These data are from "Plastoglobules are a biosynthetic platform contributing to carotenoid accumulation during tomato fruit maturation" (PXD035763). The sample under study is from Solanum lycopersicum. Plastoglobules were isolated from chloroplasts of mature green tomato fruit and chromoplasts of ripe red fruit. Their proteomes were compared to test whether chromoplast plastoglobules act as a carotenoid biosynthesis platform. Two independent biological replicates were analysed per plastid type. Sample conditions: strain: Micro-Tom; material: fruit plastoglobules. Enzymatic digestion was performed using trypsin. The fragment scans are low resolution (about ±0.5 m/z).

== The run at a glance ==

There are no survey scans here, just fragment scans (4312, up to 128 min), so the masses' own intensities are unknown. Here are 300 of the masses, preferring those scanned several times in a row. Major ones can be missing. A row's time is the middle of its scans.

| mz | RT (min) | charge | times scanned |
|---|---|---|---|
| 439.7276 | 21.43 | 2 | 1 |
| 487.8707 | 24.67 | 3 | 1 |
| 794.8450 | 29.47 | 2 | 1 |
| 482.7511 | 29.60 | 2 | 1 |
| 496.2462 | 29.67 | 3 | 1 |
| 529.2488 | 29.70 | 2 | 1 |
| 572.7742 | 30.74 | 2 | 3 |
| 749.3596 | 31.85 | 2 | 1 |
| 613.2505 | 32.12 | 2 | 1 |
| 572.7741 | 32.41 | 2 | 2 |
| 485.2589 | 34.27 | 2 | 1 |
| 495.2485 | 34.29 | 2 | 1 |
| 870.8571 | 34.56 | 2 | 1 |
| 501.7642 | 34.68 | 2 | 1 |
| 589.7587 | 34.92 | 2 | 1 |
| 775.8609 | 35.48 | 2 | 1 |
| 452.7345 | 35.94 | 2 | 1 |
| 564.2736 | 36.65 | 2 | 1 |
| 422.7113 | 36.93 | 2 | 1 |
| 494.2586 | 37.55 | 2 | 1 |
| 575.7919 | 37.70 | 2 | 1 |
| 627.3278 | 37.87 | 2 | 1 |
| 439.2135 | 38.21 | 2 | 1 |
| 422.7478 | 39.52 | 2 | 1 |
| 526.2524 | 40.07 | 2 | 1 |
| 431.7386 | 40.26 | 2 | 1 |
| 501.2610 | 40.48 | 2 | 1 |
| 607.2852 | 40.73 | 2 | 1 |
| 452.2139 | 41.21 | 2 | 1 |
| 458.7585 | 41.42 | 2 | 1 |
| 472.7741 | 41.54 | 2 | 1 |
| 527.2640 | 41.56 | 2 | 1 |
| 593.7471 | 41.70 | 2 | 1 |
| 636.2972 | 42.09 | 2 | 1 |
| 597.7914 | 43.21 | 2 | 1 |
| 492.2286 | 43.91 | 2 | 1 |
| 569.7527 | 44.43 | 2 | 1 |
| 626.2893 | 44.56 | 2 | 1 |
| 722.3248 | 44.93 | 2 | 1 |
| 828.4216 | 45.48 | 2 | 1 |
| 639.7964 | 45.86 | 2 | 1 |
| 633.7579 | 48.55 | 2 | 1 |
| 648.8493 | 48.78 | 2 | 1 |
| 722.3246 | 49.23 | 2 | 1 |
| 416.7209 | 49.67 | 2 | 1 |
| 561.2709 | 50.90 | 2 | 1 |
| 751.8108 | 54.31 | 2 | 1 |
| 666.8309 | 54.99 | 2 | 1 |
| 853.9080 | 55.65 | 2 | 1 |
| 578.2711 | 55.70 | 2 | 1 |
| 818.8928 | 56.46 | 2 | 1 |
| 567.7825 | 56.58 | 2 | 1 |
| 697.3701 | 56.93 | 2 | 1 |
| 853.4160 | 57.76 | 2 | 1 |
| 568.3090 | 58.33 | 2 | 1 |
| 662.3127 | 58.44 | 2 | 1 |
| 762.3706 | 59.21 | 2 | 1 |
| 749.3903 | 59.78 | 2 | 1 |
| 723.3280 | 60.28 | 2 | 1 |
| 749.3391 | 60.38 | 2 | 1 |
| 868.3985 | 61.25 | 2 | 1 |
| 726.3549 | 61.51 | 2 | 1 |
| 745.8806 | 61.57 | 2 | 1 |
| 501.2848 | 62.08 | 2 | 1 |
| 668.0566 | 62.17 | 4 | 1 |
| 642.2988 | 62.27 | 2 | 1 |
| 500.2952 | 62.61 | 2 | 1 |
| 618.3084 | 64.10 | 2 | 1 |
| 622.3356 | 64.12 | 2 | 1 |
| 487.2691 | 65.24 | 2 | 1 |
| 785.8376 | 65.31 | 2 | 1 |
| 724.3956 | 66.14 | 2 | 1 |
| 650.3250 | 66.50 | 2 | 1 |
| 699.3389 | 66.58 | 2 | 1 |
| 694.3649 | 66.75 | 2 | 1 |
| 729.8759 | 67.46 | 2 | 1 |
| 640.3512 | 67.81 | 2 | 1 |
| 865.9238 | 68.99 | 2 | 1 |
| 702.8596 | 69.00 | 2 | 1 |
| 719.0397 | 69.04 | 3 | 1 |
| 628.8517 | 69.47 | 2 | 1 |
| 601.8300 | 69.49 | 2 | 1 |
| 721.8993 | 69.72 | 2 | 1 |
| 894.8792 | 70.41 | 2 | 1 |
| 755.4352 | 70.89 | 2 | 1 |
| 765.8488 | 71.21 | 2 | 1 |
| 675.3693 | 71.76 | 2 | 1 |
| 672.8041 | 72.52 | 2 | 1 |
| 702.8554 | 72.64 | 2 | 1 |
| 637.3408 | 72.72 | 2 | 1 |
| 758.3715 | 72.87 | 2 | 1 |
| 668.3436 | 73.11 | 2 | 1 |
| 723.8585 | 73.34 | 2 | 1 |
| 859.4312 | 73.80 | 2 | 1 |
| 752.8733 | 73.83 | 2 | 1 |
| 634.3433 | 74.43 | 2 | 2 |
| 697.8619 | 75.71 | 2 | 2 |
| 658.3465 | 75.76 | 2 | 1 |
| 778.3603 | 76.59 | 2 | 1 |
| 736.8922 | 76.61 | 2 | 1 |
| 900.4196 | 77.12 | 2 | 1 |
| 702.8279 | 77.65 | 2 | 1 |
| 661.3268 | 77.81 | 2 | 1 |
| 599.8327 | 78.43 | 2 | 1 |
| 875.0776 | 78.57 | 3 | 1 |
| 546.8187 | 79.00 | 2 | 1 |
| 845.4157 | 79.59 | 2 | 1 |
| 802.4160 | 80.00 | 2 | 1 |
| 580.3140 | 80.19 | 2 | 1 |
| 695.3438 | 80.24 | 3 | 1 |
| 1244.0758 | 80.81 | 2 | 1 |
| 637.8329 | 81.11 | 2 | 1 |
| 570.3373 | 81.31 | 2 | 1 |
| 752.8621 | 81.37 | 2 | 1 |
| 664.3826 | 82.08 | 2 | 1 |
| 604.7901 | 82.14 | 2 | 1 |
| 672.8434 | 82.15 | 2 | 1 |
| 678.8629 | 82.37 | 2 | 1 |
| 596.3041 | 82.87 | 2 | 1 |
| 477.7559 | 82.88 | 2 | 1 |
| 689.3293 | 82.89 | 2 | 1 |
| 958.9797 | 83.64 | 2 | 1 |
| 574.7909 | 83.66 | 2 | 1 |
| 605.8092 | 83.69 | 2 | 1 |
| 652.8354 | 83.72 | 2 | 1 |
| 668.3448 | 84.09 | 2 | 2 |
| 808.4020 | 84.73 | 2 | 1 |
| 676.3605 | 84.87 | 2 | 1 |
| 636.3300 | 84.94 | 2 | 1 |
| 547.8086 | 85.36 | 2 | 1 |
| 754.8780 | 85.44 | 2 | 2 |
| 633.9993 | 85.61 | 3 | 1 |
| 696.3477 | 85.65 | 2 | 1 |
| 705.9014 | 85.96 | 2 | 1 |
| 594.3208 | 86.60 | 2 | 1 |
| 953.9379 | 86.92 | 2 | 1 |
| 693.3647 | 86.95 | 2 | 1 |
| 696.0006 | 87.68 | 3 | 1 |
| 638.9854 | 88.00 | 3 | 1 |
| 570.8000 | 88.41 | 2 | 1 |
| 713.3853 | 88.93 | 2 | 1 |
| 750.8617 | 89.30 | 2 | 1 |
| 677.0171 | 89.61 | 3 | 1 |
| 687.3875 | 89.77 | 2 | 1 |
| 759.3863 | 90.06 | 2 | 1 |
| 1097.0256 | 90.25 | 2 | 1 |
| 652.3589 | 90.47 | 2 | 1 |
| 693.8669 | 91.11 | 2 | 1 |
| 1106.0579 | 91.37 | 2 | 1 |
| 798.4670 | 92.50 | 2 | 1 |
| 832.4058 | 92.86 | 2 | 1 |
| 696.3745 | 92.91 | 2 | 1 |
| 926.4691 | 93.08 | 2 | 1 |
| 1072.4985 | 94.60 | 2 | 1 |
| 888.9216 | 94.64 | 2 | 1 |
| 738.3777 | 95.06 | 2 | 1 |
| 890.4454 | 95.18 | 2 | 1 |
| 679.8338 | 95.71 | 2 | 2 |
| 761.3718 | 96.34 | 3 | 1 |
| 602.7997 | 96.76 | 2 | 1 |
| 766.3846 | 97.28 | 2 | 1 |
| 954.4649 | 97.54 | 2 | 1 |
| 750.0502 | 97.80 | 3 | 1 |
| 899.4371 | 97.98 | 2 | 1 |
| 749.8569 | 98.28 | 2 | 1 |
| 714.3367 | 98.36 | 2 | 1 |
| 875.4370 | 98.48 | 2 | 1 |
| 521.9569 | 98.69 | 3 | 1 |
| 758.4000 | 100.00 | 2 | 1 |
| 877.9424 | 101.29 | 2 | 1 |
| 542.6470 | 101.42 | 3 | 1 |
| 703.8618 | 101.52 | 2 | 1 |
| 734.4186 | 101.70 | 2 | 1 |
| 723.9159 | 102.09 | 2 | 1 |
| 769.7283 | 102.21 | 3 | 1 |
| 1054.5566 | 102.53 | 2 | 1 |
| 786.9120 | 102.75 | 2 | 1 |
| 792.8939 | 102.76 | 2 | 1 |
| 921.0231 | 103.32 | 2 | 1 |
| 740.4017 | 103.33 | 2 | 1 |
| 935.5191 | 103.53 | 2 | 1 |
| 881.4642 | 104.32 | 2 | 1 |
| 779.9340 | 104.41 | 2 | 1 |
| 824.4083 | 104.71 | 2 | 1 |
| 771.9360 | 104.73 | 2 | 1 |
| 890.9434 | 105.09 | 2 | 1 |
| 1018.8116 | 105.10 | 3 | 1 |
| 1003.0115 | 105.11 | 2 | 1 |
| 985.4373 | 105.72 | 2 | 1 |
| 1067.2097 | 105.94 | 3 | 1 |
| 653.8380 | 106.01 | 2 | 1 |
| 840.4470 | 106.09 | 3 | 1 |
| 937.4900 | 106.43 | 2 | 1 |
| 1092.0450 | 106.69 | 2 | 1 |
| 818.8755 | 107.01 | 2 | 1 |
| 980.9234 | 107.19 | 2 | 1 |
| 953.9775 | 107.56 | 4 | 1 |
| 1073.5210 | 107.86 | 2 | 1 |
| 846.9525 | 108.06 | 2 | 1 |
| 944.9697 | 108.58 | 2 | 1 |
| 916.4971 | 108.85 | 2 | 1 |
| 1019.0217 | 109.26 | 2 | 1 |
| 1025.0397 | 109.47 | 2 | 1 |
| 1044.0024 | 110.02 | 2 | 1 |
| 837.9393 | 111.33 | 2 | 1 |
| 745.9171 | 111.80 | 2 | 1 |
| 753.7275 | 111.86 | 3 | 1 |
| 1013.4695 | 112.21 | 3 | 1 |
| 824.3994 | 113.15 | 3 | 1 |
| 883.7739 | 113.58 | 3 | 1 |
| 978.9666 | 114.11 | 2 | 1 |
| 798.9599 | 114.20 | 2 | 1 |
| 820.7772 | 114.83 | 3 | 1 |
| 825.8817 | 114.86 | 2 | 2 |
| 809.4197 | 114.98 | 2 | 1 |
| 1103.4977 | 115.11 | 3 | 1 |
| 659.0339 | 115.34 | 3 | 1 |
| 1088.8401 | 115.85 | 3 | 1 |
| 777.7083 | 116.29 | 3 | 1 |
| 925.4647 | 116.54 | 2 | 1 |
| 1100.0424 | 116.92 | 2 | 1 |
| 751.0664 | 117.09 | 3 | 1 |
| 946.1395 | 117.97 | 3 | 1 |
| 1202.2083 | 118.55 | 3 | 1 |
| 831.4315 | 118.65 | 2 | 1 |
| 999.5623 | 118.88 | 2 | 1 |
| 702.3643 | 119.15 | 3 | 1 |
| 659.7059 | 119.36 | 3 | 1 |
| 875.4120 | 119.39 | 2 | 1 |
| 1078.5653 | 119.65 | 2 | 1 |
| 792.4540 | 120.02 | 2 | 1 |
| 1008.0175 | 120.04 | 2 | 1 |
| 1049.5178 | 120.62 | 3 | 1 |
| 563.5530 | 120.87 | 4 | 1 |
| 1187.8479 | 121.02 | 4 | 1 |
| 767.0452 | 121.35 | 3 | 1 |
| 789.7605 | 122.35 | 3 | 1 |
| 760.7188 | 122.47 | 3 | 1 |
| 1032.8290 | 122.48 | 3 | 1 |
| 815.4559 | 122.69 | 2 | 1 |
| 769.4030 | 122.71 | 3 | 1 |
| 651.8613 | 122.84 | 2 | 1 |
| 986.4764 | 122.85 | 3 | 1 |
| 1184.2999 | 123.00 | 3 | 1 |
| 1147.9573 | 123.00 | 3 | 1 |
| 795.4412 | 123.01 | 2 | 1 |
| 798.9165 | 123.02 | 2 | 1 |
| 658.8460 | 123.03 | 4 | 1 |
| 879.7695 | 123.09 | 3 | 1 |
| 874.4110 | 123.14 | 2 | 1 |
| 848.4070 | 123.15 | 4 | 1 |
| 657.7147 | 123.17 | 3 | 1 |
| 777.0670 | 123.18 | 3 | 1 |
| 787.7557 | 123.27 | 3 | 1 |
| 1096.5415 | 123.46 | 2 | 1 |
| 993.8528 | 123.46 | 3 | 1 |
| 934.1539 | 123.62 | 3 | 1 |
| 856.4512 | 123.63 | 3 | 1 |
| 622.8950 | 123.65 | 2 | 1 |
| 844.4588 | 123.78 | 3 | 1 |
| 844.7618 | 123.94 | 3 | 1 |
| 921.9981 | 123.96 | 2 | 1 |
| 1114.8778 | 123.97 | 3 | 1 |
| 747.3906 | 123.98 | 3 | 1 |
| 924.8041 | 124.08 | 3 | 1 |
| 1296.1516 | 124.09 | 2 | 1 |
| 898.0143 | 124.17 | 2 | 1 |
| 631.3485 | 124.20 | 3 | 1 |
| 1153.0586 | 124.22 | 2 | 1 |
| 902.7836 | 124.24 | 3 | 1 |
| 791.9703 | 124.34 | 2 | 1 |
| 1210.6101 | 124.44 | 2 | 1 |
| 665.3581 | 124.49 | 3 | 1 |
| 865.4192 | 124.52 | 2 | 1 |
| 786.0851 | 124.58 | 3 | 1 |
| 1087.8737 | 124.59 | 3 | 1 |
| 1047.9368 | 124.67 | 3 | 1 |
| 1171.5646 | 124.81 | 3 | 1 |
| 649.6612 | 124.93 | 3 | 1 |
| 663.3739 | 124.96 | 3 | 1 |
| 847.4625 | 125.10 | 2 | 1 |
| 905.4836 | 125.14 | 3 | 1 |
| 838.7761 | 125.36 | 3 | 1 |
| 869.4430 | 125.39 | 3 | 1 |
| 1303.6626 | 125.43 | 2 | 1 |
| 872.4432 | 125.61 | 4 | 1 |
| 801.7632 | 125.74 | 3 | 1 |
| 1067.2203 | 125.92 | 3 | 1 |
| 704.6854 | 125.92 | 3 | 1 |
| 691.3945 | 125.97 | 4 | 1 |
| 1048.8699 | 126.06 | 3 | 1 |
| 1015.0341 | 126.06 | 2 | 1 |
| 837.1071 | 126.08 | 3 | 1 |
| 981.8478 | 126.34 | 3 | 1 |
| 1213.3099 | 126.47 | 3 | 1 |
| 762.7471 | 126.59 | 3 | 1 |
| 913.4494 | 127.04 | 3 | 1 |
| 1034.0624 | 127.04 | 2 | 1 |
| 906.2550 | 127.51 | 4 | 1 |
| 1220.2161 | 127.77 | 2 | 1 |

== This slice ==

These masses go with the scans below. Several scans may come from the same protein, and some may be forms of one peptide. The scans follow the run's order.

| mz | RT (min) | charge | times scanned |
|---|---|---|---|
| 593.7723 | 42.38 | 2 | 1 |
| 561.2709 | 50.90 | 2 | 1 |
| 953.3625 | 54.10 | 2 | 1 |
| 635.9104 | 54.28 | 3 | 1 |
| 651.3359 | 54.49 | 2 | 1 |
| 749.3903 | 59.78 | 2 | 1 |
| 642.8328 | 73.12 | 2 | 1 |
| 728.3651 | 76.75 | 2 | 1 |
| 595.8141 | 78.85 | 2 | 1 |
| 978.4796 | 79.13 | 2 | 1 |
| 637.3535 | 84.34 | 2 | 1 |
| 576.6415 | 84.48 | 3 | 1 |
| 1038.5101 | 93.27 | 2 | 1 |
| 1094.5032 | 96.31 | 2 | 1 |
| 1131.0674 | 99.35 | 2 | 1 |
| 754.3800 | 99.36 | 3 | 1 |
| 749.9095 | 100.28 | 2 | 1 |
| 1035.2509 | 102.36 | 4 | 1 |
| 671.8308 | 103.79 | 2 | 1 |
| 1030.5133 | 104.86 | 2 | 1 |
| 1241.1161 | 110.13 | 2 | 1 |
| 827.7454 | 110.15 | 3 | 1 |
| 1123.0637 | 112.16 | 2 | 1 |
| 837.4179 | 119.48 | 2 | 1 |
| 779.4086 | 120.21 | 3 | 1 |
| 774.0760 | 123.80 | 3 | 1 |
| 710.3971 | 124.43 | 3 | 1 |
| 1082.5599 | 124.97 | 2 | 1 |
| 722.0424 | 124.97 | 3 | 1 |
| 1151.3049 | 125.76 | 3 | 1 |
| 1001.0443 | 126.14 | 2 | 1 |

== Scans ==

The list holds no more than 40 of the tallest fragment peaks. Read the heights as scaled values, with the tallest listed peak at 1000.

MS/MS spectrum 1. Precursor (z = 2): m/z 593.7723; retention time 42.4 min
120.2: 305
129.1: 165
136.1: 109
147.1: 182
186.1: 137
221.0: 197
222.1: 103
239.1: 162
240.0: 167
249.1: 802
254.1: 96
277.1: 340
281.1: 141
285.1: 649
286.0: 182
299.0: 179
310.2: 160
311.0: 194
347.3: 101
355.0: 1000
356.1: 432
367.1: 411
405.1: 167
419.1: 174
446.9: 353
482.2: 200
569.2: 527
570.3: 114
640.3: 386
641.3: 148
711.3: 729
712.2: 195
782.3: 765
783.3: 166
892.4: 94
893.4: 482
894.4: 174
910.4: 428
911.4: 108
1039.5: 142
Ranked matches:
- FEQAAASDGYK: 99%
Peak assignments: 129.1: y1-H2O; 136.1: immonium Y; 147.1: y1; 249.1: a2; 277.1: b2; 285.1: y5(2+); 310.2: y2; 347.3: y7-H2O(2+); 367.1: y3; 405.1: b3; 482.2: y4; 569.2: y5; 570.3: y5 13C; 640.3: y6; 641.3: y6 13C; 711.3: y7; 712.2: y7 13C; 782.3: y8; 783.3: y8 13C; 892.4: y9-H2O; 893.4: y9-NH3; 894.4: y9-NH3 13C; 910.4: y9; 911.4: y9 13C; 1039.5: y10

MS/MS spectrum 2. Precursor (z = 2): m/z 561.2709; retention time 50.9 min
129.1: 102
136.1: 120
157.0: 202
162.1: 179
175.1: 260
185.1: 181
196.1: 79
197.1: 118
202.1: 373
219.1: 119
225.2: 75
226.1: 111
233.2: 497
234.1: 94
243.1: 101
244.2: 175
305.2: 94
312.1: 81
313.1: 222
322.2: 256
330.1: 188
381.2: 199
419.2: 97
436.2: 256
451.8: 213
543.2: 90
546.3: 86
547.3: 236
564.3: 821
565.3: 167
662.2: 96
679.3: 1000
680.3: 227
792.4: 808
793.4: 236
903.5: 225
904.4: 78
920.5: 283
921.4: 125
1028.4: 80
Ranked matches:
- SNQLDQNFR: 99%
Peak assignments: 157.0: y1-H2O; 175.1: y1; 185.1: b2-NH3; 202.1: b2; 305.2: y2-NH3; 312.1: b3-H2O; 313.1: b3-NH3; 322.2: y2; 330.1: b3; 419.2: y3-NH3; 436.2: y3; 546.3: y4-H2O; 547.3: y4-NH3; 564.3: y4; 565.3: y4 13C; 679.3: y5; 680.3: y5 13C; 792.4: y6; 793.4: y6 13C; 903.5: y7-NH3; 904.4: y7-NH3 13C; 920.5: y7; 921.4: y7 13C

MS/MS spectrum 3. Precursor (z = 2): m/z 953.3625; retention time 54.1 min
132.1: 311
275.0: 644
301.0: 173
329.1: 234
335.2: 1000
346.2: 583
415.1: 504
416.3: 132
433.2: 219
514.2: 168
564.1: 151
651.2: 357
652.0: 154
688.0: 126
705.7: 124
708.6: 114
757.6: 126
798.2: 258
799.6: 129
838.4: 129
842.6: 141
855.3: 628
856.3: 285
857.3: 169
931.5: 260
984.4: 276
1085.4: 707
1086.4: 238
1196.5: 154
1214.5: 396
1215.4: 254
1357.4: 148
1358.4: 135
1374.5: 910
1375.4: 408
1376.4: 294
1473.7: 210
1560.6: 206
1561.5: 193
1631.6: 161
Ranked matches:
- NC[Carbamidomethyl]ASVC[Carbamidomethyl]ETEGFSGGDC[Carbamidomethyl]R: 99%
Peak assignments: 275.0: b2; 329.1: b3-NH3; 335.2: y2; 346.2: b3; 415.1: b4-H2O; 416.3: b4-H2O 13C; 433.2: b4; 514.2: b5-H2O; 564.1: y5; 651.2: y6; 652.0: y6 13C; 688.0: y12(2+); 798.2: y7; 855.3: y8; 856.3: y8 13C; 984.4: y9; 1085.4: y10; 1086.4: y10 13C; 1196.5: y11-H2O; 1214.5: y11; 1215.4: y11 13C; 1357.4: y12-NH3; 1358.4: y12-NH3 13C; 1374.5: y12; 1375.4: y12 13C; 1473.7: y13; 1560.6: y14; 1561.5: y14 13C; 1631.6: y15

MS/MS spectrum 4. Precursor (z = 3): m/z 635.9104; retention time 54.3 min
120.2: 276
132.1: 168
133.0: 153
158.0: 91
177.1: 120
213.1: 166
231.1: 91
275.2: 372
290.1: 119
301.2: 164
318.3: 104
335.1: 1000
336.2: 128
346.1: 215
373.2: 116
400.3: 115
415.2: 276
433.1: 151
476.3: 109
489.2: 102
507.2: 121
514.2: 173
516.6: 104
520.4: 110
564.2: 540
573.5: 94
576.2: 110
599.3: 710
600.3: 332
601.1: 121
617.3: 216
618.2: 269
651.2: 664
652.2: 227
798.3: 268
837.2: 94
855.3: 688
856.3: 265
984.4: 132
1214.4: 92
Same neutral mass as scan 3, in a different charge state and at about the same time. Recurring here: that scan's b4, y2, y5, y6, y7, y8, y9 and y11.
Ranked matches:
- NC[Carbamidomethyl]ASVC[Carbamidomethyl]ETEGFSGGDC[Carbamidomethyl]R: 99%
Peak assignments: 120.2: immonium F; 158.0: y1-NH3; 275.2: b2; 335.1: y2; 346.1: b3; 415.2: b4-H2O; 433.1: b4; 489.2: y4-H2O; 507.2: y4; 514.2: b5-H2O; 564.2: y5; 651.2: y6; 652.2: y6 13C; 798.3: y7; 855.3: y8; 856.3: y8 13C; 984.4: y9; 1214.4: y11

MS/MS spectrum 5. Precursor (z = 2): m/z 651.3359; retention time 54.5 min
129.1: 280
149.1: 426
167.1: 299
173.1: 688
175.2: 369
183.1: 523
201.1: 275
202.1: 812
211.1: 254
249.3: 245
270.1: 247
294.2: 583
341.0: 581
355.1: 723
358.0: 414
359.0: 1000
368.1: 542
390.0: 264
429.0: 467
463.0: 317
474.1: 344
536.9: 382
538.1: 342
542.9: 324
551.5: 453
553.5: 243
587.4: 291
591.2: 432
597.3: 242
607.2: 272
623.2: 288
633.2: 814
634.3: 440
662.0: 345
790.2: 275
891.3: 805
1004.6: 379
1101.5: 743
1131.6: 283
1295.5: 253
Ranked matches:
- SIPLTQAQQC[Carbamidomethyl]R: 99%
Peak assignments: 173.1: a2; 175.2: y1; 183.1: b2-H2O; 201.1: b2; 270.1: a3; 463.0: y3; 551.5: y9(2+); 591.2: y4; 623.2: b6-NH3; 662.0: y5; 790.2: y6; 891.3: y7; 1004.6: y8; 1101.5: y9

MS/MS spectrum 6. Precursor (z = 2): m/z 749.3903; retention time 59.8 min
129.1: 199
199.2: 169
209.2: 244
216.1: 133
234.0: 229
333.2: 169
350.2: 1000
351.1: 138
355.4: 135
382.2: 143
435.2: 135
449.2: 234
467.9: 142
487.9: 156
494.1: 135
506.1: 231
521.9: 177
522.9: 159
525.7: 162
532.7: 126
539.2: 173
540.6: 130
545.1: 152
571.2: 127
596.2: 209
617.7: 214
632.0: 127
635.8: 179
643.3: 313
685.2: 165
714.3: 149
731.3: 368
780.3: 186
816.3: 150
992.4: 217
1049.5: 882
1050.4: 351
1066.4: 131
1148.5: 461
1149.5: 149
Ranked matches:
- VLHVGPDTC[Carbamidomethyl]SVVSK: 99%
Peak assignments: 129.1: y1-H2O; 216.1: y2-H2O; 234.0: y2; 333.2: y3; 350.2: b3; 351.1: b3 13C; 449.2: b4; 506.1: b5; 525.7: y10(2+); 643.3: y12(2+); 780.3: y7; 992.4: y9; 1049.5: y10; 1050.4: y10 13C; 1066.4: b10; 1148.5: y11; 1149.5: y11 13C

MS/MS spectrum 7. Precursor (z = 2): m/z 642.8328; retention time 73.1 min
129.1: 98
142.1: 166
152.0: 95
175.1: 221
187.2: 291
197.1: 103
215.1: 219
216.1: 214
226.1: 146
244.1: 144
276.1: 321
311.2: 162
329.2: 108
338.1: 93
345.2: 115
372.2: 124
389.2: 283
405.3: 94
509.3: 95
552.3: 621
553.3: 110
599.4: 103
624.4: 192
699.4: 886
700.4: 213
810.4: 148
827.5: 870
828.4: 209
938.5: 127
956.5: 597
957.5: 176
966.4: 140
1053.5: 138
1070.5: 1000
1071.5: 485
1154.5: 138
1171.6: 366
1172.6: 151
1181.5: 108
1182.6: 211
Ranked matches:
- LTNEQFYITR: 99%
Peak assignments: 175.1: y1; 187.2: a2; 197.1: b2-H2O; 215.1: b2; 276.1: y2; 311.2: b3-H2O; 329.2: b3; 372.2: y3-NH3; 389.2: y3; 405.3: y6-H2O(2+); 552.3: y4; 553.3: y4 13C; 699.4: y5; 700.4: y5 13C; 810.4: y6-NH3; 827.5: y6; 828.4: y6 13C; 938.5: y7-H2O; 956.5: y7; 957.5: y7 13C; 1053.5: y8-NH3; 1070.5: y8; 1071.5: y8 13C; 1154.5: y9-NH3; 1171.6: y9; 1172.6: y9 13C

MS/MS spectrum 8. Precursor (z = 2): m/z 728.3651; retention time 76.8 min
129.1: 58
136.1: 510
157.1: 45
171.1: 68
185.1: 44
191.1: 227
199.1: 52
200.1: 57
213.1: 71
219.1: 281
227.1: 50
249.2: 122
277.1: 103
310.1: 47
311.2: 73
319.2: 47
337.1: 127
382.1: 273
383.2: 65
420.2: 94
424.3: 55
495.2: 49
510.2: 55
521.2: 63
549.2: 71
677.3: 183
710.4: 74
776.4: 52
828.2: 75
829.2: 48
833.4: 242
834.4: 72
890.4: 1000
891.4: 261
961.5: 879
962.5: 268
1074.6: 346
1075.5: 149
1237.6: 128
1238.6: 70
Ranked matches:
- AFYLAGGVQETSGR: 99%
Peak assignments: 136.1: immonium Y; 157.1: y1-H2O; 191.1: a2; 219.1: b2; 319.2: y3; 382.1: b3; 383.2: b3 13C; 420.2: y4; 495.2: b4; 549.2: y5; 677.3: y6; 776.4: y7; 833.4: y8; 834.4: y8 13C; 890.4: y9; 891.4: y9 13C; 961.5: y10; 962.5: y10 13C; 1074.6: y11; 1075.5: y11 13C; 1237.6: y12; 1238.6: y12 13C

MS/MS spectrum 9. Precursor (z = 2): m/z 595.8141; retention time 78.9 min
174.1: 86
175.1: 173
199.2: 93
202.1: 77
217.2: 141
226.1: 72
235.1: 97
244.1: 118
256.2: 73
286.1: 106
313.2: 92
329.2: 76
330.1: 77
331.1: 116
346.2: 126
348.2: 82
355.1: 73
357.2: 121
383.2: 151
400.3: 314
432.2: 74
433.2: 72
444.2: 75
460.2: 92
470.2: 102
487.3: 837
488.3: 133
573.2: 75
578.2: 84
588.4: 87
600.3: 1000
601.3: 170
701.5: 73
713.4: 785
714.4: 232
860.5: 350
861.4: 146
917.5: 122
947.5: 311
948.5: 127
Ranked matches:
- GGESFLLSPQR: 99%
Peak assignments: 175.1: y1; 226.1: b3-H2O; 244.1: b3; 286.1: y2-NH3; 313.2: b4-H2O; 331.1: b4; 348.2: y6-H2O(2+); 357.2: y6(2+); 383.2: y3-NH3; 400.3: y3; 460.2: b5-H2O; 470.2: y4-NH3; 487.3: y4; 488.3: y4 13C; 573.2: b6-H2O; 600.3: y5; 601.3: y5 13C; 713.4: y6; 714.4: y6 13C; 860.5: y7; 861.4: y7 13C; 947.5: y8; 948.5: y8 13C

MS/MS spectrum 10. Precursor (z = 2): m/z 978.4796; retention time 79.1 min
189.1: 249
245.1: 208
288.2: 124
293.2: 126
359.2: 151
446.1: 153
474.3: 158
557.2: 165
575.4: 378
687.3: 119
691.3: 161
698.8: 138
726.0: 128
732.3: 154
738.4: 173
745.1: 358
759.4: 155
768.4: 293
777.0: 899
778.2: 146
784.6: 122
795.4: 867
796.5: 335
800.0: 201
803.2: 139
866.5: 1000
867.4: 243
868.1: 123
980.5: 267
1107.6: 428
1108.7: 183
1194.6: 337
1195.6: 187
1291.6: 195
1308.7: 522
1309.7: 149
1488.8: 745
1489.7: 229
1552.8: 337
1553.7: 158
Ranked matches:
- TSSQPM[Oxidation]NSQLAGYTSVIR: 99%
Peak assignments: 189.1: b2; 288.2: y2; 474.3: y4; 575.4: y5; 738.4: y6; 777.0: y14(2+); 795.4: y7; 796.5: y7 13C; 866.5: y8; 867.4: y8 13C; 1107.6: y10; 1108.7: y10 13C; 1194.6: y11; 1195.6: y11 13C; 1291.6: y12-NH3; 1308.7: y12; 1309.7: y12 13C; 1552.8: y14; 1553.7: y14 13C

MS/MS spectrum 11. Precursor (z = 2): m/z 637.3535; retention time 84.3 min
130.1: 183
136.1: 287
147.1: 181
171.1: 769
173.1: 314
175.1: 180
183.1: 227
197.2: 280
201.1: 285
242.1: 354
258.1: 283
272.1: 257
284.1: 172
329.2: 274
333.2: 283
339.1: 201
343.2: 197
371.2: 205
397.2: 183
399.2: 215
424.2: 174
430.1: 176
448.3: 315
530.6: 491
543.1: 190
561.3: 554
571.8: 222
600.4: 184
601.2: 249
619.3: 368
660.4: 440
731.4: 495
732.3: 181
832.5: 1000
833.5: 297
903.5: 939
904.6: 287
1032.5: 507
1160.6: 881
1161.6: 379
Ranked matches:
- IGAEATAVLDSVK: 99%
Peak assignments: 130.1: y1-NH3; 147.1: y1; 171.1: b2; 242.1: b3; 333.2: y3; 343.2: a4; 371.2: b4; 424.2: b5-H2O; 430.1: y4-H2O; 448.3: y4; 561.3: y5; 571.8: y12-H2O(2+); 660.4: y6; 731.4: y7; 732.3: y7 13C; 832.5: y8; 833.5: y8 13C; 903.5: y9; 904.6: y9 13C; 1032.5: y10; 1160.6: y12; 1161.6: y12 13C

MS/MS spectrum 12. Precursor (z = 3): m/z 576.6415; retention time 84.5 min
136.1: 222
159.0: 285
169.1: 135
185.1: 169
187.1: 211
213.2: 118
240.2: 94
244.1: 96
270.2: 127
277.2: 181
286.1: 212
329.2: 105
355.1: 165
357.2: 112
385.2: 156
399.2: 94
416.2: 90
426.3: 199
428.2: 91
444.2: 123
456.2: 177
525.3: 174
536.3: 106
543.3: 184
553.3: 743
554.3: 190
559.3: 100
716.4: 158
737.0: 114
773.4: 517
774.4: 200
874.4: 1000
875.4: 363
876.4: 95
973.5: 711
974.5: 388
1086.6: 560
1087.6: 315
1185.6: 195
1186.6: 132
Ranked matches:
- VSADGLVIVTGYPGHSR: 99%
Peak assignments: 136.1: immonium Y; 159.0: a2; 169.1: b2-H2O; 187.1: b2; 240.2: b3-H2O; 244.1: y2-H2O; 277.2: y5(2+); 355.1: b4-H2O; 399.2: y3; 456.2: y4; 525.3: b6-H2O; 536.3: y5-NH3; 543.3: b6; 553.3: y5; 554.3: y5 13C; 716.4: y6; 773.4: y7; 774.4: y7 13C; 874.4: y8; 875.4: y8 13C; 973.5: y9; 974.5: y9 13C; 1086.6: y10; 1087.6: y10 13C; 1185.6: y11; 1186.6: y11 13C

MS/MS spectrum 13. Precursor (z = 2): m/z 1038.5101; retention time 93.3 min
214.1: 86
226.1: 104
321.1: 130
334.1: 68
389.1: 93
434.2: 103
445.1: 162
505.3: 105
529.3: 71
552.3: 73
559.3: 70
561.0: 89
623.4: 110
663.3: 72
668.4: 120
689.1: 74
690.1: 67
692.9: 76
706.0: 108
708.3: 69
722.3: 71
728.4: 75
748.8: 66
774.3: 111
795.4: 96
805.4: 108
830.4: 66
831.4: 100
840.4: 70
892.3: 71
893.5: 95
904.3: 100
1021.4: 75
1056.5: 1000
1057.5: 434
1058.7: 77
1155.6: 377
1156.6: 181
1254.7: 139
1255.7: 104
Ranked matches:
- VNQGEM[Oxidation]FVVPQYYASTVK: 90%
Peak assignments: 214.1: b2; 434.2: y4; 505.3: y5; 668.4: y6; 805.4: b7-NH3; 830.4: y14-H2O(2+); 831.4: y7; 893.5: a8; 904.3: b8-NH3; 1056.5: y9; 1057.5: y9 13C; 1155.6: y10; 1156.6: y10 13C; 1254.7: y11; 1255.7: y11 13C

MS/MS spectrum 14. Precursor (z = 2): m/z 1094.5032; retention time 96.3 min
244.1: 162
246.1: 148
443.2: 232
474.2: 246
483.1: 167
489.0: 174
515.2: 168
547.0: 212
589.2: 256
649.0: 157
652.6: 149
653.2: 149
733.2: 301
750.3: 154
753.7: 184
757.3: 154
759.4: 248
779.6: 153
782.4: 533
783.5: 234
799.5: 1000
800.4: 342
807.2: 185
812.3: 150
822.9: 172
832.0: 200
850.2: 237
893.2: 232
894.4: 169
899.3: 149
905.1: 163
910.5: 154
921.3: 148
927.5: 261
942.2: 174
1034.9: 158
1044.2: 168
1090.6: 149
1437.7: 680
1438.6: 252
Ranked matches:
- FDSGTGWPSYYQPIDNNVK: 90%
Peak assignments: 246.1: y2; 474.2: y4; 589.2: y5; 733.2: b7-H2O; 782.4: y7-NH3; 783.5: y7-NH3 13C; 799.5: y7; 800.4: y7 13C; 812.3: y13(2+); 832.0: y14-H2O(2+); 910.5: y8-NH3; 927.5: y8; 1090.6: y9; 1437.7: y12; 1438.6: y12 13C

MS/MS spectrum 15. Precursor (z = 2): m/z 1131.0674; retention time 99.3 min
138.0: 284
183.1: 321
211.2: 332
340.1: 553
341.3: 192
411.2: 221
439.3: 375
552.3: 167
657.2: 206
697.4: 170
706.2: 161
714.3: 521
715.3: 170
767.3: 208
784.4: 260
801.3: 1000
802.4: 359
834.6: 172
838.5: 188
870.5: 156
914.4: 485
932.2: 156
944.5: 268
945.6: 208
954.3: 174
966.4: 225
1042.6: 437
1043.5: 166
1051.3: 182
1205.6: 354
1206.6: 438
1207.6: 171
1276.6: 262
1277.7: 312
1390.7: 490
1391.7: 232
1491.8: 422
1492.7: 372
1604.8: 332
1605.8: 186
Ranked matches:
- AM[Oxidation]PIEVLTNAYQISPNEAQR: 90%
Peak assignments: 411.2: b4-H2O; 657.2: b6; 697.4: y6-NH3; 714.3: y6; 715.3: y6 13C; 784.4: y7-NH3; 801.3: y7; 802.4: y7 13C; 914.4: y8; 1042.6: y9; 1043.5: y9 13C; 1205.6: y10; 1276.6: y11; 1390.7: y12; 1391.7: y12 13C; 1491.8: y13; 1492.7: y13 13C; 1604.8: y14; 1605.8: y14 13C

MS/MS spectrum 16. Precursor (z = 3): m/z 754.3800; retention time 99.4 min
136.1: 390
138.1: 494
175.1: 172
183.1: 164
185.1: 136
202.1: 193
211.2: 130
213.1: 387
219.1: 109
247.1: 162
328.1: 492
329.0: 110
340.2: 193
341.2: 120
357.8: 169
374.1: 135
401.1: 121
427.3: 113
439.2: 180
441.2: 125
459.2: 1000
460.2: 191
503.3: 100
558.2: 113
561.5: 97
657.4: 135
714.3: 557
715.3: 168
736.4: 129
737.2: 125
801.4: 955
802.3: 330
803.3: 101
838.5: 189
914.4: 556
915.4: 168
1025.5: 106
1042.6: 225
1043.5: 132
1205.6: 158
The same neutral mass as scan 15, at another charge and at about the same time. Shared peaks include that scan's b6, y6, y7, y8, y9 and y10.
Ranked matches:
- AM[Oxidation]PIEVLTNAYQISPNEAQR: 99%
Peak assignments: 136.1: immonium Y; 175.1: y1; 219.1: b2; 357.8: y6(2+); 374.1: y3; 401.1: y7(2+) or a4; 503.3: y4; 558.2: b5; 657.4: b6; 714.3: y6; 715.3: y6 13C; 801.4: y7; 802.3: y7 13C; 914.4: y8; 915.4: y8 13C; 1025.5: y9-NH3; 1042.6: y9; 1043.5: y9 13C; 1205.6: y10

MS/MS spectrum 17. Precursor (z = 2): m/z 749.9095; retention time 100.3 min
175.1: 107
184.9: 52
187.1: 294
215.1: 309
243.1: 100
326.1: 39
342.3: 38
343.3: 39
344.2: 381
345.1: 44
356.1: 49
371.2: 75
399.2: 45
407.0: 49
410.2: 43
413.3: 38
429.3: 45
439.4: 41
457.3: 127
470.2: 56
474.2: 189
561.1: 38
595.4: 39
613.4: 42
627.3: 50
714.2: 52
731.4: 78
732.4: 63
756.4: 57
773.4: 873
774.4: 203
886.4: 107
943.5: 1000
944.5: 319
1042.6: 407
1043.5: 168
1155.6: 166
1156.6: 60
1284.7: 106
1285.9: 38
Ranked matches:
- TLELVGLPSDAVER: 99%
Peak assignments: 175.1: y1; 187.1: a2; 215.1: b2; 326.1: b3-H2O; 344.2: b3; 429.3: a4; 439.4: b4-H2O; 457.3: b4; 474.2: y4; 595.4: b6-H2O; 613.4: b6; 756.4: y7-NH3; 773.4: y7; 774.4: y7 13C; 886.4: y8; 943.5: y9; 944.5: y9 13C; 1042.6: y10; 1043.5: y10 13C; 1155.6: y11; 1156.6: y11 13C; 1284.7: y12; 1285.9: y12 13C

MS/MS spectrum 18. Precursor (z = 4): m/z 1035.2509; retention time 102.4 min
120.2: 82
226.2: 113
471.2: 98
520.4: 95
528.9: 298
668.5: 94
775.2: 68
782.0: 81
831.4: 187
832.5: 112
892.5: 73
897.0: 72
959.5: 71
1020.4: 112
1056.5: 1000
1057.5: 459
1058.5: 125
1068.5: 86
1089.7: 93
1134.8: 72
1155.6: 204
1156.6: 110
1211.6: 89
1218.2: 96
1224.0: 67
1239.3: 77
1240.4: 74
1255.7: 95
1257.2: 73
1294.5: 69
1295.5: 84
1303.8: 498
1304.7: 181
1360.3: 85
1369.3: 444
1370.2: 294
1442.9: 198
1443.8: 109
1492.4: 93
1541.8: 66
Compared with scan 13, this peptide measures about 2061.97 Da heavier. Recurring here: that scan's y7, y9 and y10.
Ranked matches:
- GDAQVQVVDHTGQQVMNDRVNQGEMFVVPQYYASTVK: 90%
Peak assignments: 120.2: immonium F; 226.2: b3-H2O; 471.2: b5; 528.9: y9(2+); 668.5: y6 or b13(2+); 782.0: b15(2+); 831.4: y7; 832.5: y7 13C; 892.5: y23(3+); 959.5: y8; 1056.5: y9; 1057.5: y9 13C; 1089.7: b20(2+); 1155.6: y10; 1156.6: y10 13C; 1239.3: b23(2+); 1294.5: b24-H2O(2+); 1303.8: b24(2+); 1360.3: b25-H2O(2+); 1369.3: b25(2+); 1442.9: b26(2+); 1492.4: b27(2+); 1541.8: b28(2+)

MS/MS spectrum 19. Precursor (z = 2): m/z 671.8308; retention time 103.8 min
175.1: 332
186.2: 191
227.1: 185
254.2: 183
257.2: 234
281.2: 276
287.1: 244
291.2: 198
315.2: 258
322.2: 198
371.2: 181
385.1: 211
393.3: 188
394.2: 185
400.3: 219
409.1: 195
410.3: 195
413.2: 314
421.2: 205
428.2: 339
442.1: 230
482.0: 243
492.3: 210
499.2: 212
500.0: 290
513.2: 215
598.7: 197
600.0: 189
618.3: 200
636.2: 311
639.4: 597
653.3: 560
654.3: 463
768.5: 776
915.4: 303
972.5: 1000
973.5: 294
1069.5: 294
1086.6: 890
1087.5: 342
Ranked matches:
- AGQNGFEFAVFR: 99%
Peak assignments: 175.1: y1; 257.2: b3; 322.2: y2; 371.2: b4; 400.3: a5; 410.3: b5-H2O; 421.2: y3; 428.2: b5; 492.3: y4; 636.2: y11(2+); 639.4: y5; 768.5: y6; 915.4: y7; 972.5: y8; 973.5: y8 13C; 1069.5: y9-NH3; 1086.6: y9; 1087.5: y9 13C

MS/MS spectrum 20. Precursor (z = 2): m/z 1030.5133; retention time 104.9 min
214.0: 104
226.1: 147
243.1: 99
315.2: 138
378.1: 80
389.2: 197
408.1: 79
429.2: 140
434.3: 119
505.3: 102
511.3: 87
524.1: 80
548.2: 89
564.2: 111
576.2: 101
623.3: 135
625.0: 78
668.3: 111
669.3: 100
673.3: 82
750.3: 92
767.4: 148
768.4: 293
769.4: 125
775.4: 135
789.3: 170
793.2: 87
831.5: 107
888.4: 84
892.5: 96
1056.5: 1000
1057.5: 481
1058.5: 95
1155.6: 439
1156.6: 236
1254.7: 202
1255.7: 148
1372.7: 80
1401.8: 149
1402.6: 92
Compared with scan 13, the neutral mass is about 15.99 Da lighter. Shared peaks include that scan's b2, y4, y5, y6, y7, y9, y10 and y11.
Ranked matches:
- VNQGEMFVVPQYYASTVK: 99%
Peak assignments: 214.0: b2; 434.3: y4; 505.3: y5; 511.3: b5-NH3; 668.3: y6; 767.4: y13(2+); 789.3: b7-NH3; 831.5: y7; 888.4: b8-NH3; 1056.5: y9; 1057.5: y9 13C; 1155.6: y10; 1156.6: y10 13C; 1254.7: y11; 1255.7: y11 13C; 1401.8: y12; 1402.6: y12 13C

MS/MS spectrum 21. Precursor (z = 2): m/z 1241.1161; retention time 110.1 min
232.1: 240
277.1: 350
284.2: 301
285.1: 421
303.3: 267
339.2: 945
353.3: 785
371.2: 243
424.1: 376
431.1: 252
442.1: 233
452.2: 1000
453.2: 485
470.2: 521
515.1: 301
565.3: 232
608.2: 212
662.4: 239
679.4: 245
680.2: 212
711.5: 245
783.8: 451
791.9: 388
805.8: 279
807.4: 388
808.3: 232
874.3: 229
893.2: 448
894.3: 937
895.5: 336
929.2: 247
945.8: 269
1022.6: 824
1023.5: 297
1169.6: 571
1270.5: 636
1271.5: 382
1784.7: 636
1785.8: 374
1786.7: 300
Ranked matches:
- GLISVINPGC[Carbamidomethyl]AETFQSQTFQAGR: 99%
Peak assignments: 232.1: y2; 284.2: b3; 285.1: y3-H2O; 303.3: y3; 353.3: b4-H2O; 371.2: b4; 431.1: y4; 442.1: a5; 452.2: b5-H2O; 470.2: b5; 565.3: b6-H2O; 662.4: y6-NH3; 679.4: y6 or b7-H2O; 807.4: y7; 808.3: y7 13C; 893.2: y16(2+); 894.3: y8; 895.5: y8 13C; 1022.6: y9; 1023.5: y9 13C; 1169.6: y10; 1270.5: y11; 1271.5: y11 13C; 1784.7: y16; 1785.8: y16 13C

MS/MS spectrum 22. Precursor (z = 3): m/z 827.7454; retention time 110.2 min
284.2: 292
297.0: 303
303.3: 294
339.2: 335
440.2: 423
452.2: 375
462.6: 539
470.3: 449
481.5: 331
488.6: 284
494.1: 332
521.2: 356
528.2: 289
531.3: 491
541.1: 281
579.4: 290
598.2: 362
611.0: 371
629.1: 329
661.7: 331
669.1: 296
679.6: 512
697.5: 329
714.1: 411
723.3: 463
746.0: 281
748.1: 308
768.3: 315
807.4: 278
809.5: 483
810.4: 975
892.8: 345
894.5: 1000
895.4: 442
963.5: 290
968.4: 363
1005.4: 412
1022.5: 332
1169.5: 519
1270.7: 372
Same neutral mass as scan 21, in a different charge state and at about the same time. Recurring here: that scan's b5, y3, y7, y8, y9, y10, y11 and y16(2+).
Ranked matches:
- GLISVINPGC[Carbamidomethyl]AETFQSQTFQAGR: 90%
Peak assignments: 284.2: b3; 303.3: y3; 470.3: b5; 697.5: b7; 807.4: y7; 892.8: y16(2+); 894.5: y8; 895.4: y8 13C; 1022.5: y9; 1169.5: y10; 1270.7: y11

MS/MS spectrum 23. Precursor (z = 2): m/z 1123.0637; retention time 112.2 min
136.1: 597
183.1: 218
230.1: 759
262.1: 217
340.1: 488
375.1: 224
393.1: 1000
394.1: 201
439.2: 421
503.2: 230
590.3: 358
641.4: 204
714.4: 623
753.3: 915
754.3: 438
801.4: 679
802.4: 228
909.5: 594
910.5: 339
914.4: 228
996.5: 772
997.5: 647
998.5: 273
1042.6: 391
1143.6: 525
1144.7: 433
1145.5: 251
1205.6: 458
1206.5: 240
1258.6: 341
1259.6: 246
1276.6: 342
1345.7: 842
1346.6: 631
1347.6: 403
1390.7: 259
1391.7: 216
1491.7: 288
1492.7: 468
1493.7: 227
Against scan 16, this peptide measures about 16.01 Da lighter. Shared peaks include scan 16's y4, y6, y7, y8, y9 and y10. Shifted by that mass: that scan's b6 to 641.4.
Ranked matches:
- AMPIEVLTNAYQISPNEAQR: 99%
Peak assignments: 136.1: immonium Y; 503.2: y4; 641.4: b6; 714.4: y6; 801.4: y7; 802.4: y7 13C; 914.4: y8; 1042.6: y9; 1205.6: y10; 1206.5: y10 13C; 1276.6: y11; 1390.7: y12; 1391.7: y12 13C; 1491.7: y13

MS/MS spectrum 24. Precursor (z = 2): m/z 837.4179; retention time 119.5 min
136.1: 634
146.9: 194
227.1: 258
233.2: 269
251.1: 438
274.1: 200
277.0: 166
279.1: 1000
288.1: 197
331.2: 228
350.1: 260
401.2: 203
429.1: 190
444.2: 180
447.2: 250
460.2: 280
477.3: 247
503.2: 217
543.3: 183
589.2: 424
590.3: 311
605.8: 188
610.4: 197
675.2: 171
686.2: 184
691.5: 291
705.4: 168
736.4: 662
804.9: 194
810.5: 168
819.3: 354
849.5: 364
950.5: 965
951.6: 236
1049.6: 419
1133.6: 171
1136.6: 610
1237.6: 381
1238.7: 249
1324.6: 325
Ranked matches:
- YDASTSVTLFEEALK: 99%
Peak assignments: 251.1: a2; 279.1: b2; 331.2: y3; 350.1: b3; 460.2: y4; 589.2: y5; 610.4: y11-H2O(2+); 736.4: y6; 849.5: y7; 950.5: y8; 951.6: y8 13C; 1049.6: y9; 1136.6: y10; 1237.6: y11; 1238.7: y11 13C; 1324.6: y12

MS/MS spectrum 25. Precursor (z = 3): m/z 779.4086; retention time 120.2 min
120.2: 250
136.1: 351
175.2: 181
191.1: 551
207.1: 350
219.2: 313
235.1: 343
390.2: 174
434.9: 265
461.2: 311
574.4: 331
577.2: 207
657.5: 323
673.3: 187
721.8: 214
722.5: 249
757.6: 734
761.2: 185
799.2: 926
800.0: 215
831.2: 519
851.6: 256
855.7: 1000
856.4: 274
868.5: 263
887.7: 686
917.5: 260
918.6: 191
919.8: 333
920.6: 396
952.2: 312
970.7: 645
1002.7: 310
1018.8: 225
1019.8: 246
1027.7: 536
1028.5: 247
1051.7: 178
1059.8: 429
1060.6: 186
Ranked matches:
- AFNTELM[Oxidation]AEAFNIPVEIVRR: 99%
Peak assignments: 120.2: immonium F; 175.2: y1; 191.1: a2; 219.2: b2; 434.9: y7(2+); 657.5: y11(2+); 721.8: y12(2+); 757.6: y13(2+); 831.2: y14(2+); 851.6: y7-NH3; 868.5: y7; 887.7: y15(2+); 952.2: y16(2+); 1002.7: y17(2+); 1059.8: y18(2+)

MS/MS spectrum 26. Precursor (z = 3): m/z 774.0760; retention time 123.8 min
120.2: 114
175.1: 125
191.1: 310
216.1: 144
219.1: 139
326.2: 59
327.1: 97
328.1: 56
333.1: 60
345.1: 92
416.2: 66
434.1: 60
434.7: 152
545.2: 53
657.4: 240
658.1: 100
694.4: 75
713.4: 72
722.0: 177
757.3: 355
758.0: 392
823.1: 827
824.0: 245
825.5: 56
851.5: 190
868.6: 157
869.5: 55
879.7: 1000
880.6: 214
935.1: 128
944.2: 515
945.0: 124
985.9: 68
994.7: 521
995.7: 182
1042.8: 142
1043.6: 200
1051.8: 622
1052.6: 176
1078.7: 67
Against scan 25, the neutral mass is about 16.00 Da lighter. Shared peaks include scan 25's b2, y1, y7, y7(2+), y11(2+), y12(2+) and y13(2+). Moved by the same mass, divided by the ion's charge: that scan's y14(2+) to 823.1, y15(2+) to 879.7, y16(2+) to 944.2, y17(2+) to 994.7, y18(2+) to 1051.8.
Ranked matches:
- AFNTELMAEAFNIPVEIVRR: 99%
Peak assignments: 120.2: immonium F; 175.1: y1; 191.1: a2; 216.1: y3(2+); 219.1: b2; 333.1: b3; 416.2: b4-H2O; 434.1: b4; 434.7: y7(2+); 545.2: b5-H2O; 657.4: y11(2+); 722.0: y12(2+); 757.3: y13(2+); 823.1: y14(2+); 851.5: y7-NH3; 868.6: y7; 869.5: y7 13C; 879.7: y15(2+); 935.1: y16-H2O(2+); 944.2: y16(2+); 994.7: y17(2+); 1042.8: y18-H2O(2+); 1051.8: y18(2+)

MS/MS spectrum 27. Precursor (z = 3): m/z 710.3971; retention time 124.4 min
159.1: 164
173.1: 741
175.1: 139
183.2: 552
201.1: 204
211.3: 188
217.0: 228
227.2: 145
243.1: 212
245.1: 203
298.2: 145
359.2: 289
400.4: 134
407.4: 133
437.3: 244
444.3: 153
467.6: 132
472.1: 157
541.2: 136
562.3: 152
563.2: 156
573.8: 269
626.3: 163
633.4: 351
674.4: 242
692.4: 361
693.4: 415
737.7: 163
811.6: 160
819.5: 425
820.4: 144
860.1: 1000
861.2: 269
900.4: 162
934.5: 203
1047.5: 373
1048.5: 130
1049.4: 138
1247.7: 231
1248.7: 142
Ranked matches:
- TVPLPFNLSILDWAASTRK: 99%
Peak assignments: 159.1: immonium W; 173.1: a2; 183.2: b2-H2O; 201.1: b2; 298.2: b3; 467.6: y8(2+); 562.3: y5; 573.8: y15(3+); 633.4: y6; 811.6: y14(2+); 819.5: y7; 820.4: y7 13C; 860.1: y15(2+); 934.5: y8; 1047.5: y9; 1048.5: y9 13C; 1247.7: y11; 1248.7: y11 13C

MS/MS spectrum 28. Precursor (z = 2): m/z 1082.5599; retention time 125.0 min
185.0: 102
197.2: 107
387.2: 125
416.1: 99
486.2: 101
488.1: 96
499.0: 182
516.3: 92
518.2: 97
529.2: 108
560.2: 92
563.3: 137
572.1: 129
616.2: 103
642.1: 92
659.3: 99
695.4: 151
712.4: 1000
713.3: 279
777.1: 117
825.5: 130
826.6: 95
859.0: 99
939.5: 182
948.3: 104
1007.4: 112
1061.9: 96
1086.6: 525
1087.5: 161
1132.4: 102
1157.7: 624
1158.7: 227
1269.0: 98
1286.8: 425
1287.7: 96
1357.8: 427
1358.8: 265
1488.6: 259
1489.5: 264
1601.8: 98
Ranked matches:
- AFNTELMAEAFNIPVEIVR: 99%
Peak assignments: 387.2: y3; 416.1: b4-H2O; 516.3: y4; 563.3: b5; 659.3: b6-NH3; 695.4: y6-NH3; 712.4: y6; 713.3: y6 13C; 825.5: y7; 939.5: y8; 1007.4: b9; 1086.6: y9; 1087.5: y9 13C; 1157.7: y10; 1158.7: y10 13C; 1286.8: y11; 1287.7: y11 13C; 1357.8: y12; 1358.8: y12 13C; 1488.6: y13; 1489.5: y13 13C; 1601.8: y14

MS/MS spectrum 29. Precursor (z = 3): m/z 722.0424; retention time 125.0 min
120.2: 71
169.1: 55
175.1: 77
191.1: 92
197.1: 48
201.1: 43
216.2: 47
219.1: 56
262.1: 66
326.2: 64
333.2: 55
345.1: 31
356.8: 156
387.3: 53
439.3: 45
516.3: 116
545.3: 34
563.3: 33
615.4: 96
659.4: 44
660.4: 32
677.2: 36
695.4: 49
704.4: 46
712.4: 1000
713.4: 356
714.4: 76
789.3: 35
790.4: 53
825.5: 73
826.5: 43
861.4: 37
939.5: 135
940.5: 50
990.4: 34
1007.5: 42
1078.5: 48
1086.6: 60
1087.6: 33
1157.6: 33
The same neutral mass as scan 28, in a different charge state and at about the same time. Recurring here: that scan's b9, y3, y4, y6, y7, y8, y9 and y10.
Ranked matches:
- AFNTELMAEAFNIPVEIVR: 99%
Peak assignments: 175.1: y1; 191.1: a2; 201.1: b2-H2O; 219.1: b2; 333.2: b3; 356.8: y6(2+); 387.3: y3; 516.3: y4; 545.3: b5-H2O; 563.3: b5; 615.4: y5; 695.4: y6-NH3; 712.4: y6; 713.4: y6 13C; 789.3: b7-H2O; 790.4: b7-NH3; 825.5: y7; 826.5: y7 13C; 861.4: b8-NH3; 939.5: y8; 940.5: y8 13C; 1007.5: b9; 1078.5: b10; 1086.6: y9; 1087.6: y9 13C; 1157.6: y10

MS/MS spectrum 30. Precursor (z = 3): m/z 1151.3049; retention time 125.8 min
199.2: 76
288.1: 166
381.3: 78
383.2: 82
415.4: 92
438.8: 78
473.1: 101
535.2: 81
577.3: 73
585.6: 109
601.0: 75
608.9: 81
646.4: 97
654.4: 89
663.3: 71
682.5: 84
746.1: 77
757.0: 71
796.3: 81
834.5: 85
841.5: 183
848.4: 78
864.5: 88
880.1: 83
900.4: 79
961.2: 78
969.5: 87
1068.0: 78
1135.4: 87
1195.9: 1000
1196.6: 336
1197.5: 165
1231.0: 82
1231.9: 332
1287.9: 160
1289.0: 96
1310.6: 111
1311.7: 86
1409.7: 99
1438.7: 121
Ranked matches:
- VVSQYSTLLAPLAVDSVLSVVDPEKPEIVDLR: 90%
Peak assignments: 199.2: b2; 288.1: y2; 383.2: b7(2+); 577.3: b5; 841.5: y7; 969.5: y8; 1195.9: y22(2+); 1231.0: y23(2+); 1287.9: y24(2+); 1310.6: y11; 1311.7: y11 13C; 1409.7: y12; 1438.7: y27(2+)

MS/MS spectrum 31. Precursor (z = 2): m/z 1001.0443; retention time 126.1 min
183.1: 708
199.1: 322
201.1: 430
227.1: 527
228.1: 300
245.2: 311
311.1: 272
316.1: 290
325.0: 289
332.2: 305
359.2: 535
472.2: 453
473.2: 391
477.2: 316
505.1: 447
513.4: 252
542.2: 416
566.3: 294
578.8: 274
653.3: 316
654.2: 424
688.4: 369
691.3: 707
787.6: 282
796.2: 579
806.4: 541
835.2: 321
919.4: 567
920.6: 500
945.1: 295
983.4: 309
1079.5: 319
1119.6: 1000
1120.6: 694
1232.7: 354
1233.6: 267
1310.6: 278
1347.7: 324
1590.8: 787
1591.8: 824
Relative to scan 27, this peptide measures about 128.10 Da lighter. The peaks in common include scan 27's b2. Moved by the same mass: that scan's y6 to 505.1 (y5 here), y7 to 691.3 (y6 here), y8 to 806.4 (y7 here), y9 to 919.4 (y8 here), y11 to 1119.6 (y10 here).
Ranked matches:
- TVPLPFNLSILDWAASTR: 90%
Peak assignments: 183.1: b2-H2O; 201.1: b2; 505.1: y5; 691.3: y6; 796.2: y14(2+); 806.4: y7; 919.4: y8; 1119.6: y10; 1120.6: y10 13C; 1232.7: y11; 1233.6: y11 13C; 1310.6: b12; 1590.8: y14; 1591.8: y14 13C

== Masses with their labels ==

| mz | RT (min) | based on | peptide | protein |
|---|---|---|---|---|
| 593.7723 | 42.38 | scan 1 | FEQAAASDGYK | Methyltransferase type 11 domain-containing protein (A0A3Q7FCQ2) |
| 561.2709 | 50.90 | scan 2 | SNQLDQNFR | Cupin type-1 domain-containing protein (A0A3Q7I4W4) |
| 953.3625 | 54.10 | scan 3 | NC[Carbamidomethyl]ASVC[Carbamidomethyl]ETEGFSGGDC[Carbamidomethyl]R | TGAS118 |
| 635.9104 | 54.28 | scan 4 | NC[Carbamidomethyl]ASVC[Carbamidomethyl]ETEGFSGGDC[Carbamidomethyl]R | TGAS118 |
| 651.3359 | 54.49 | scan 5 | SIPLTQAQQC[Carbamidomethyl]R | Cupin type-1 domain-containing protein (A0A3Q7I4W4) |
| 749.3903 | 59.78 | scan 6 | VLHVGPDTC[Carbamidomethyl]SVVSK | Methyltransferase type 11 domain-containing protein (A0A3Q7FCQ2) |
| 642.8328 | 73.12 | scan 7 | LTNEQFYITR | Peptide-methionine (R)-S-oxide reductase (A0A3Q7HE49) |
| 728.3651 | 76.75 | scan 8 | AFYLAGGVQETSGR | Cupin type-1 domain-containing protein (A0A3Q7I4W4) |
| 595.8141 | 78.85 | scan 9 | GGESFLLSPQR | Cupin type-1 domain-containing protein (A0A3Q7I4W4) |
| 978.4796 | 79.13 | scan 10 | TSSQPM[Oxidation]NSQLAGYTSVIR | Cupin type-1 domain-containing protein (A0A3Q7I4W4) |
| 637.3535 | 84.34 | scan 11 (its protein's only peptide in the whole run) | IGAEATAVLDSVK | Hop-interacting protein THI044 (G8Z271) (rests on one peptide) |
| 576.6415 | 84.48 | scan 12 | VSADGLVIVTGYPGHSR | Methyltransferase type 11 domain-containing protein (A0A3Q7FCQ2) |
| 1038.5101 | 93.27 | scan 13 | VNQGEM[Oxidation]FVVPQYYASTVK | Cupin type-1 domain-containing protein (A0A3Q7I4W4) |
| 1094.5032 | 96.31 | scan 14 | FDSGTGWPSYYQPIDNNVK | Peptide-methionine (R)-S-oxide reductase (A0A3Q7HE49) |
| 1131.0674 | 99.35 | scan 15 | AM[Oxidation]PIEVLTNAYQISPNEAQR | Cupin type-1 domain-containing protein (A0A3Q7I4W4) |
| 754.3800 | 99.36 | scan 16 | AM[Oxidation]PIEVLTNAYQISPNEAQR | Cupin type-1 domain-containing protein (A0A3Q7I4W4) |
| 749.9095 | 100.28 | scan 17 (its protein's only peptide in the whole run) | TLELVGLPSDAVER | FEY (rests on one peptide) |
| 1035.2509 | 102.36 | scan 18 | GDAQVQVVDHTGQQVMNDRVNQGEMFVVPQYYASTVK | Cupin type-1 domain-containing protein (A0A3Q7I4W4) |
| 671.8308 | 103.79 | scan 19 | AGQNGFEFAVFR | Cupin type-1 domain-containing protein (A0A3Q7I4W4) |
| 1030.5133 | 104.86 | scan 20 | VNQGEMFVVPQYYASTVK | Cupin type-1 domain-containing protein (A0A3Q7I4W4) |
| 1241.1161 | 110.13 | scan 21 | GLISVINPGC[Carbamidomethyl]AETFQSQTFQAGR | Cupin type-1 domain-containing protein (A0A3Q7I4W4) |
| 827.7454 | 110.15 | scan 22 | GLISVINPGC[Carbamidomethyl]AETFQSQTFQAGR | Cupin type-1 domain-containing protein (A0A3Q7I4W4) |
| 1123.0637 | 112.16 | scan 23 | AMPIEVLTNAYQISPNEAQR | Cupin type-1 domain-containing protein (A0A3Q7I4W4) |
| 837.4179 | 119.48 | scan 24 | YDASTSVTLFEEALK | Uncharacterized protein (A0A3Q7IQP8) |
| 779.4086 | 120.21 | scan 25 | AFNTELM[Oxidation]AEAFNIPVEIVRR | Cupin type-1 domain-containing protein (A0A3Q7I4W4) |
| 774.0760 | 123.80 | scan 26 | AFNTELMAEAFNIPVEIVRR | Cupin type-1 domain-containing protein (A0A3Q7I4W4) |
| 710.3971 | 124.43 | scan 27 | TVPLPFNLSILDWAASTRK | Uncharacterized protein (A0A3Q7IQP8) |
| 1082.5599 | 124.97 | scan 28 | AFNTELMAEAFNIPVEIVR | Cupin type-1 domain-containing protein (A0A3Q7I4W4) |
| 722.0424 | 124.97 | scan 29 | AFNTELMAEAFNIPVEIVR | Cupin type-1 domain-containing protein (A0A3Q7I4W4) |
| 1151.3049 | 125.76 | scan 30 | VVSQYSTLLAPLAVDSVLSVVDPEKPEIVDLR | T-complex protein 1 subunit delta (A0A3Q7FU69) |
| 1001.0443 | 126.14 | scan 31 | TVPLPFNLSILDWAASTR | Uncharacterized protein (A0A3Q7IQP8) |

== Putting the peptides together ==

- Scans 1, 6 and 12: 3 peptides of Methyltransferase type 11 domain-containing protein (LOC101245514, A0A3Q7FCQ2). These scans cover residues 91-104, 180-196 and 236-246 of its 258 residues.
- Scans 2, 5, 8, 9, 10, 13, 15, 16, 18, 19, 20, 21, 22, 23, 25, 26, 28 and 29: 12 peptides of Cupin type-1 domain-containing protein (LOC101252924, A0A3Q7I4W4). These scans cover residues 38-48, 114-136, 193-215, 233-252, 376-462 and 468-478 of its 481 residues.
- Scans 7 and 14: 2 peptides of Peptide-methionine (R)-S-oxide reductase (A0A3Q7HE49). These scans cover residues 92-101 and 138-156 of its 207 residues.
- Scans 24, 27 and 31: 3 peptides of Uncharacterized protein (A0A3Q7IQP8). These scans cover residues 306-320 and 330-348 of its 467 residues.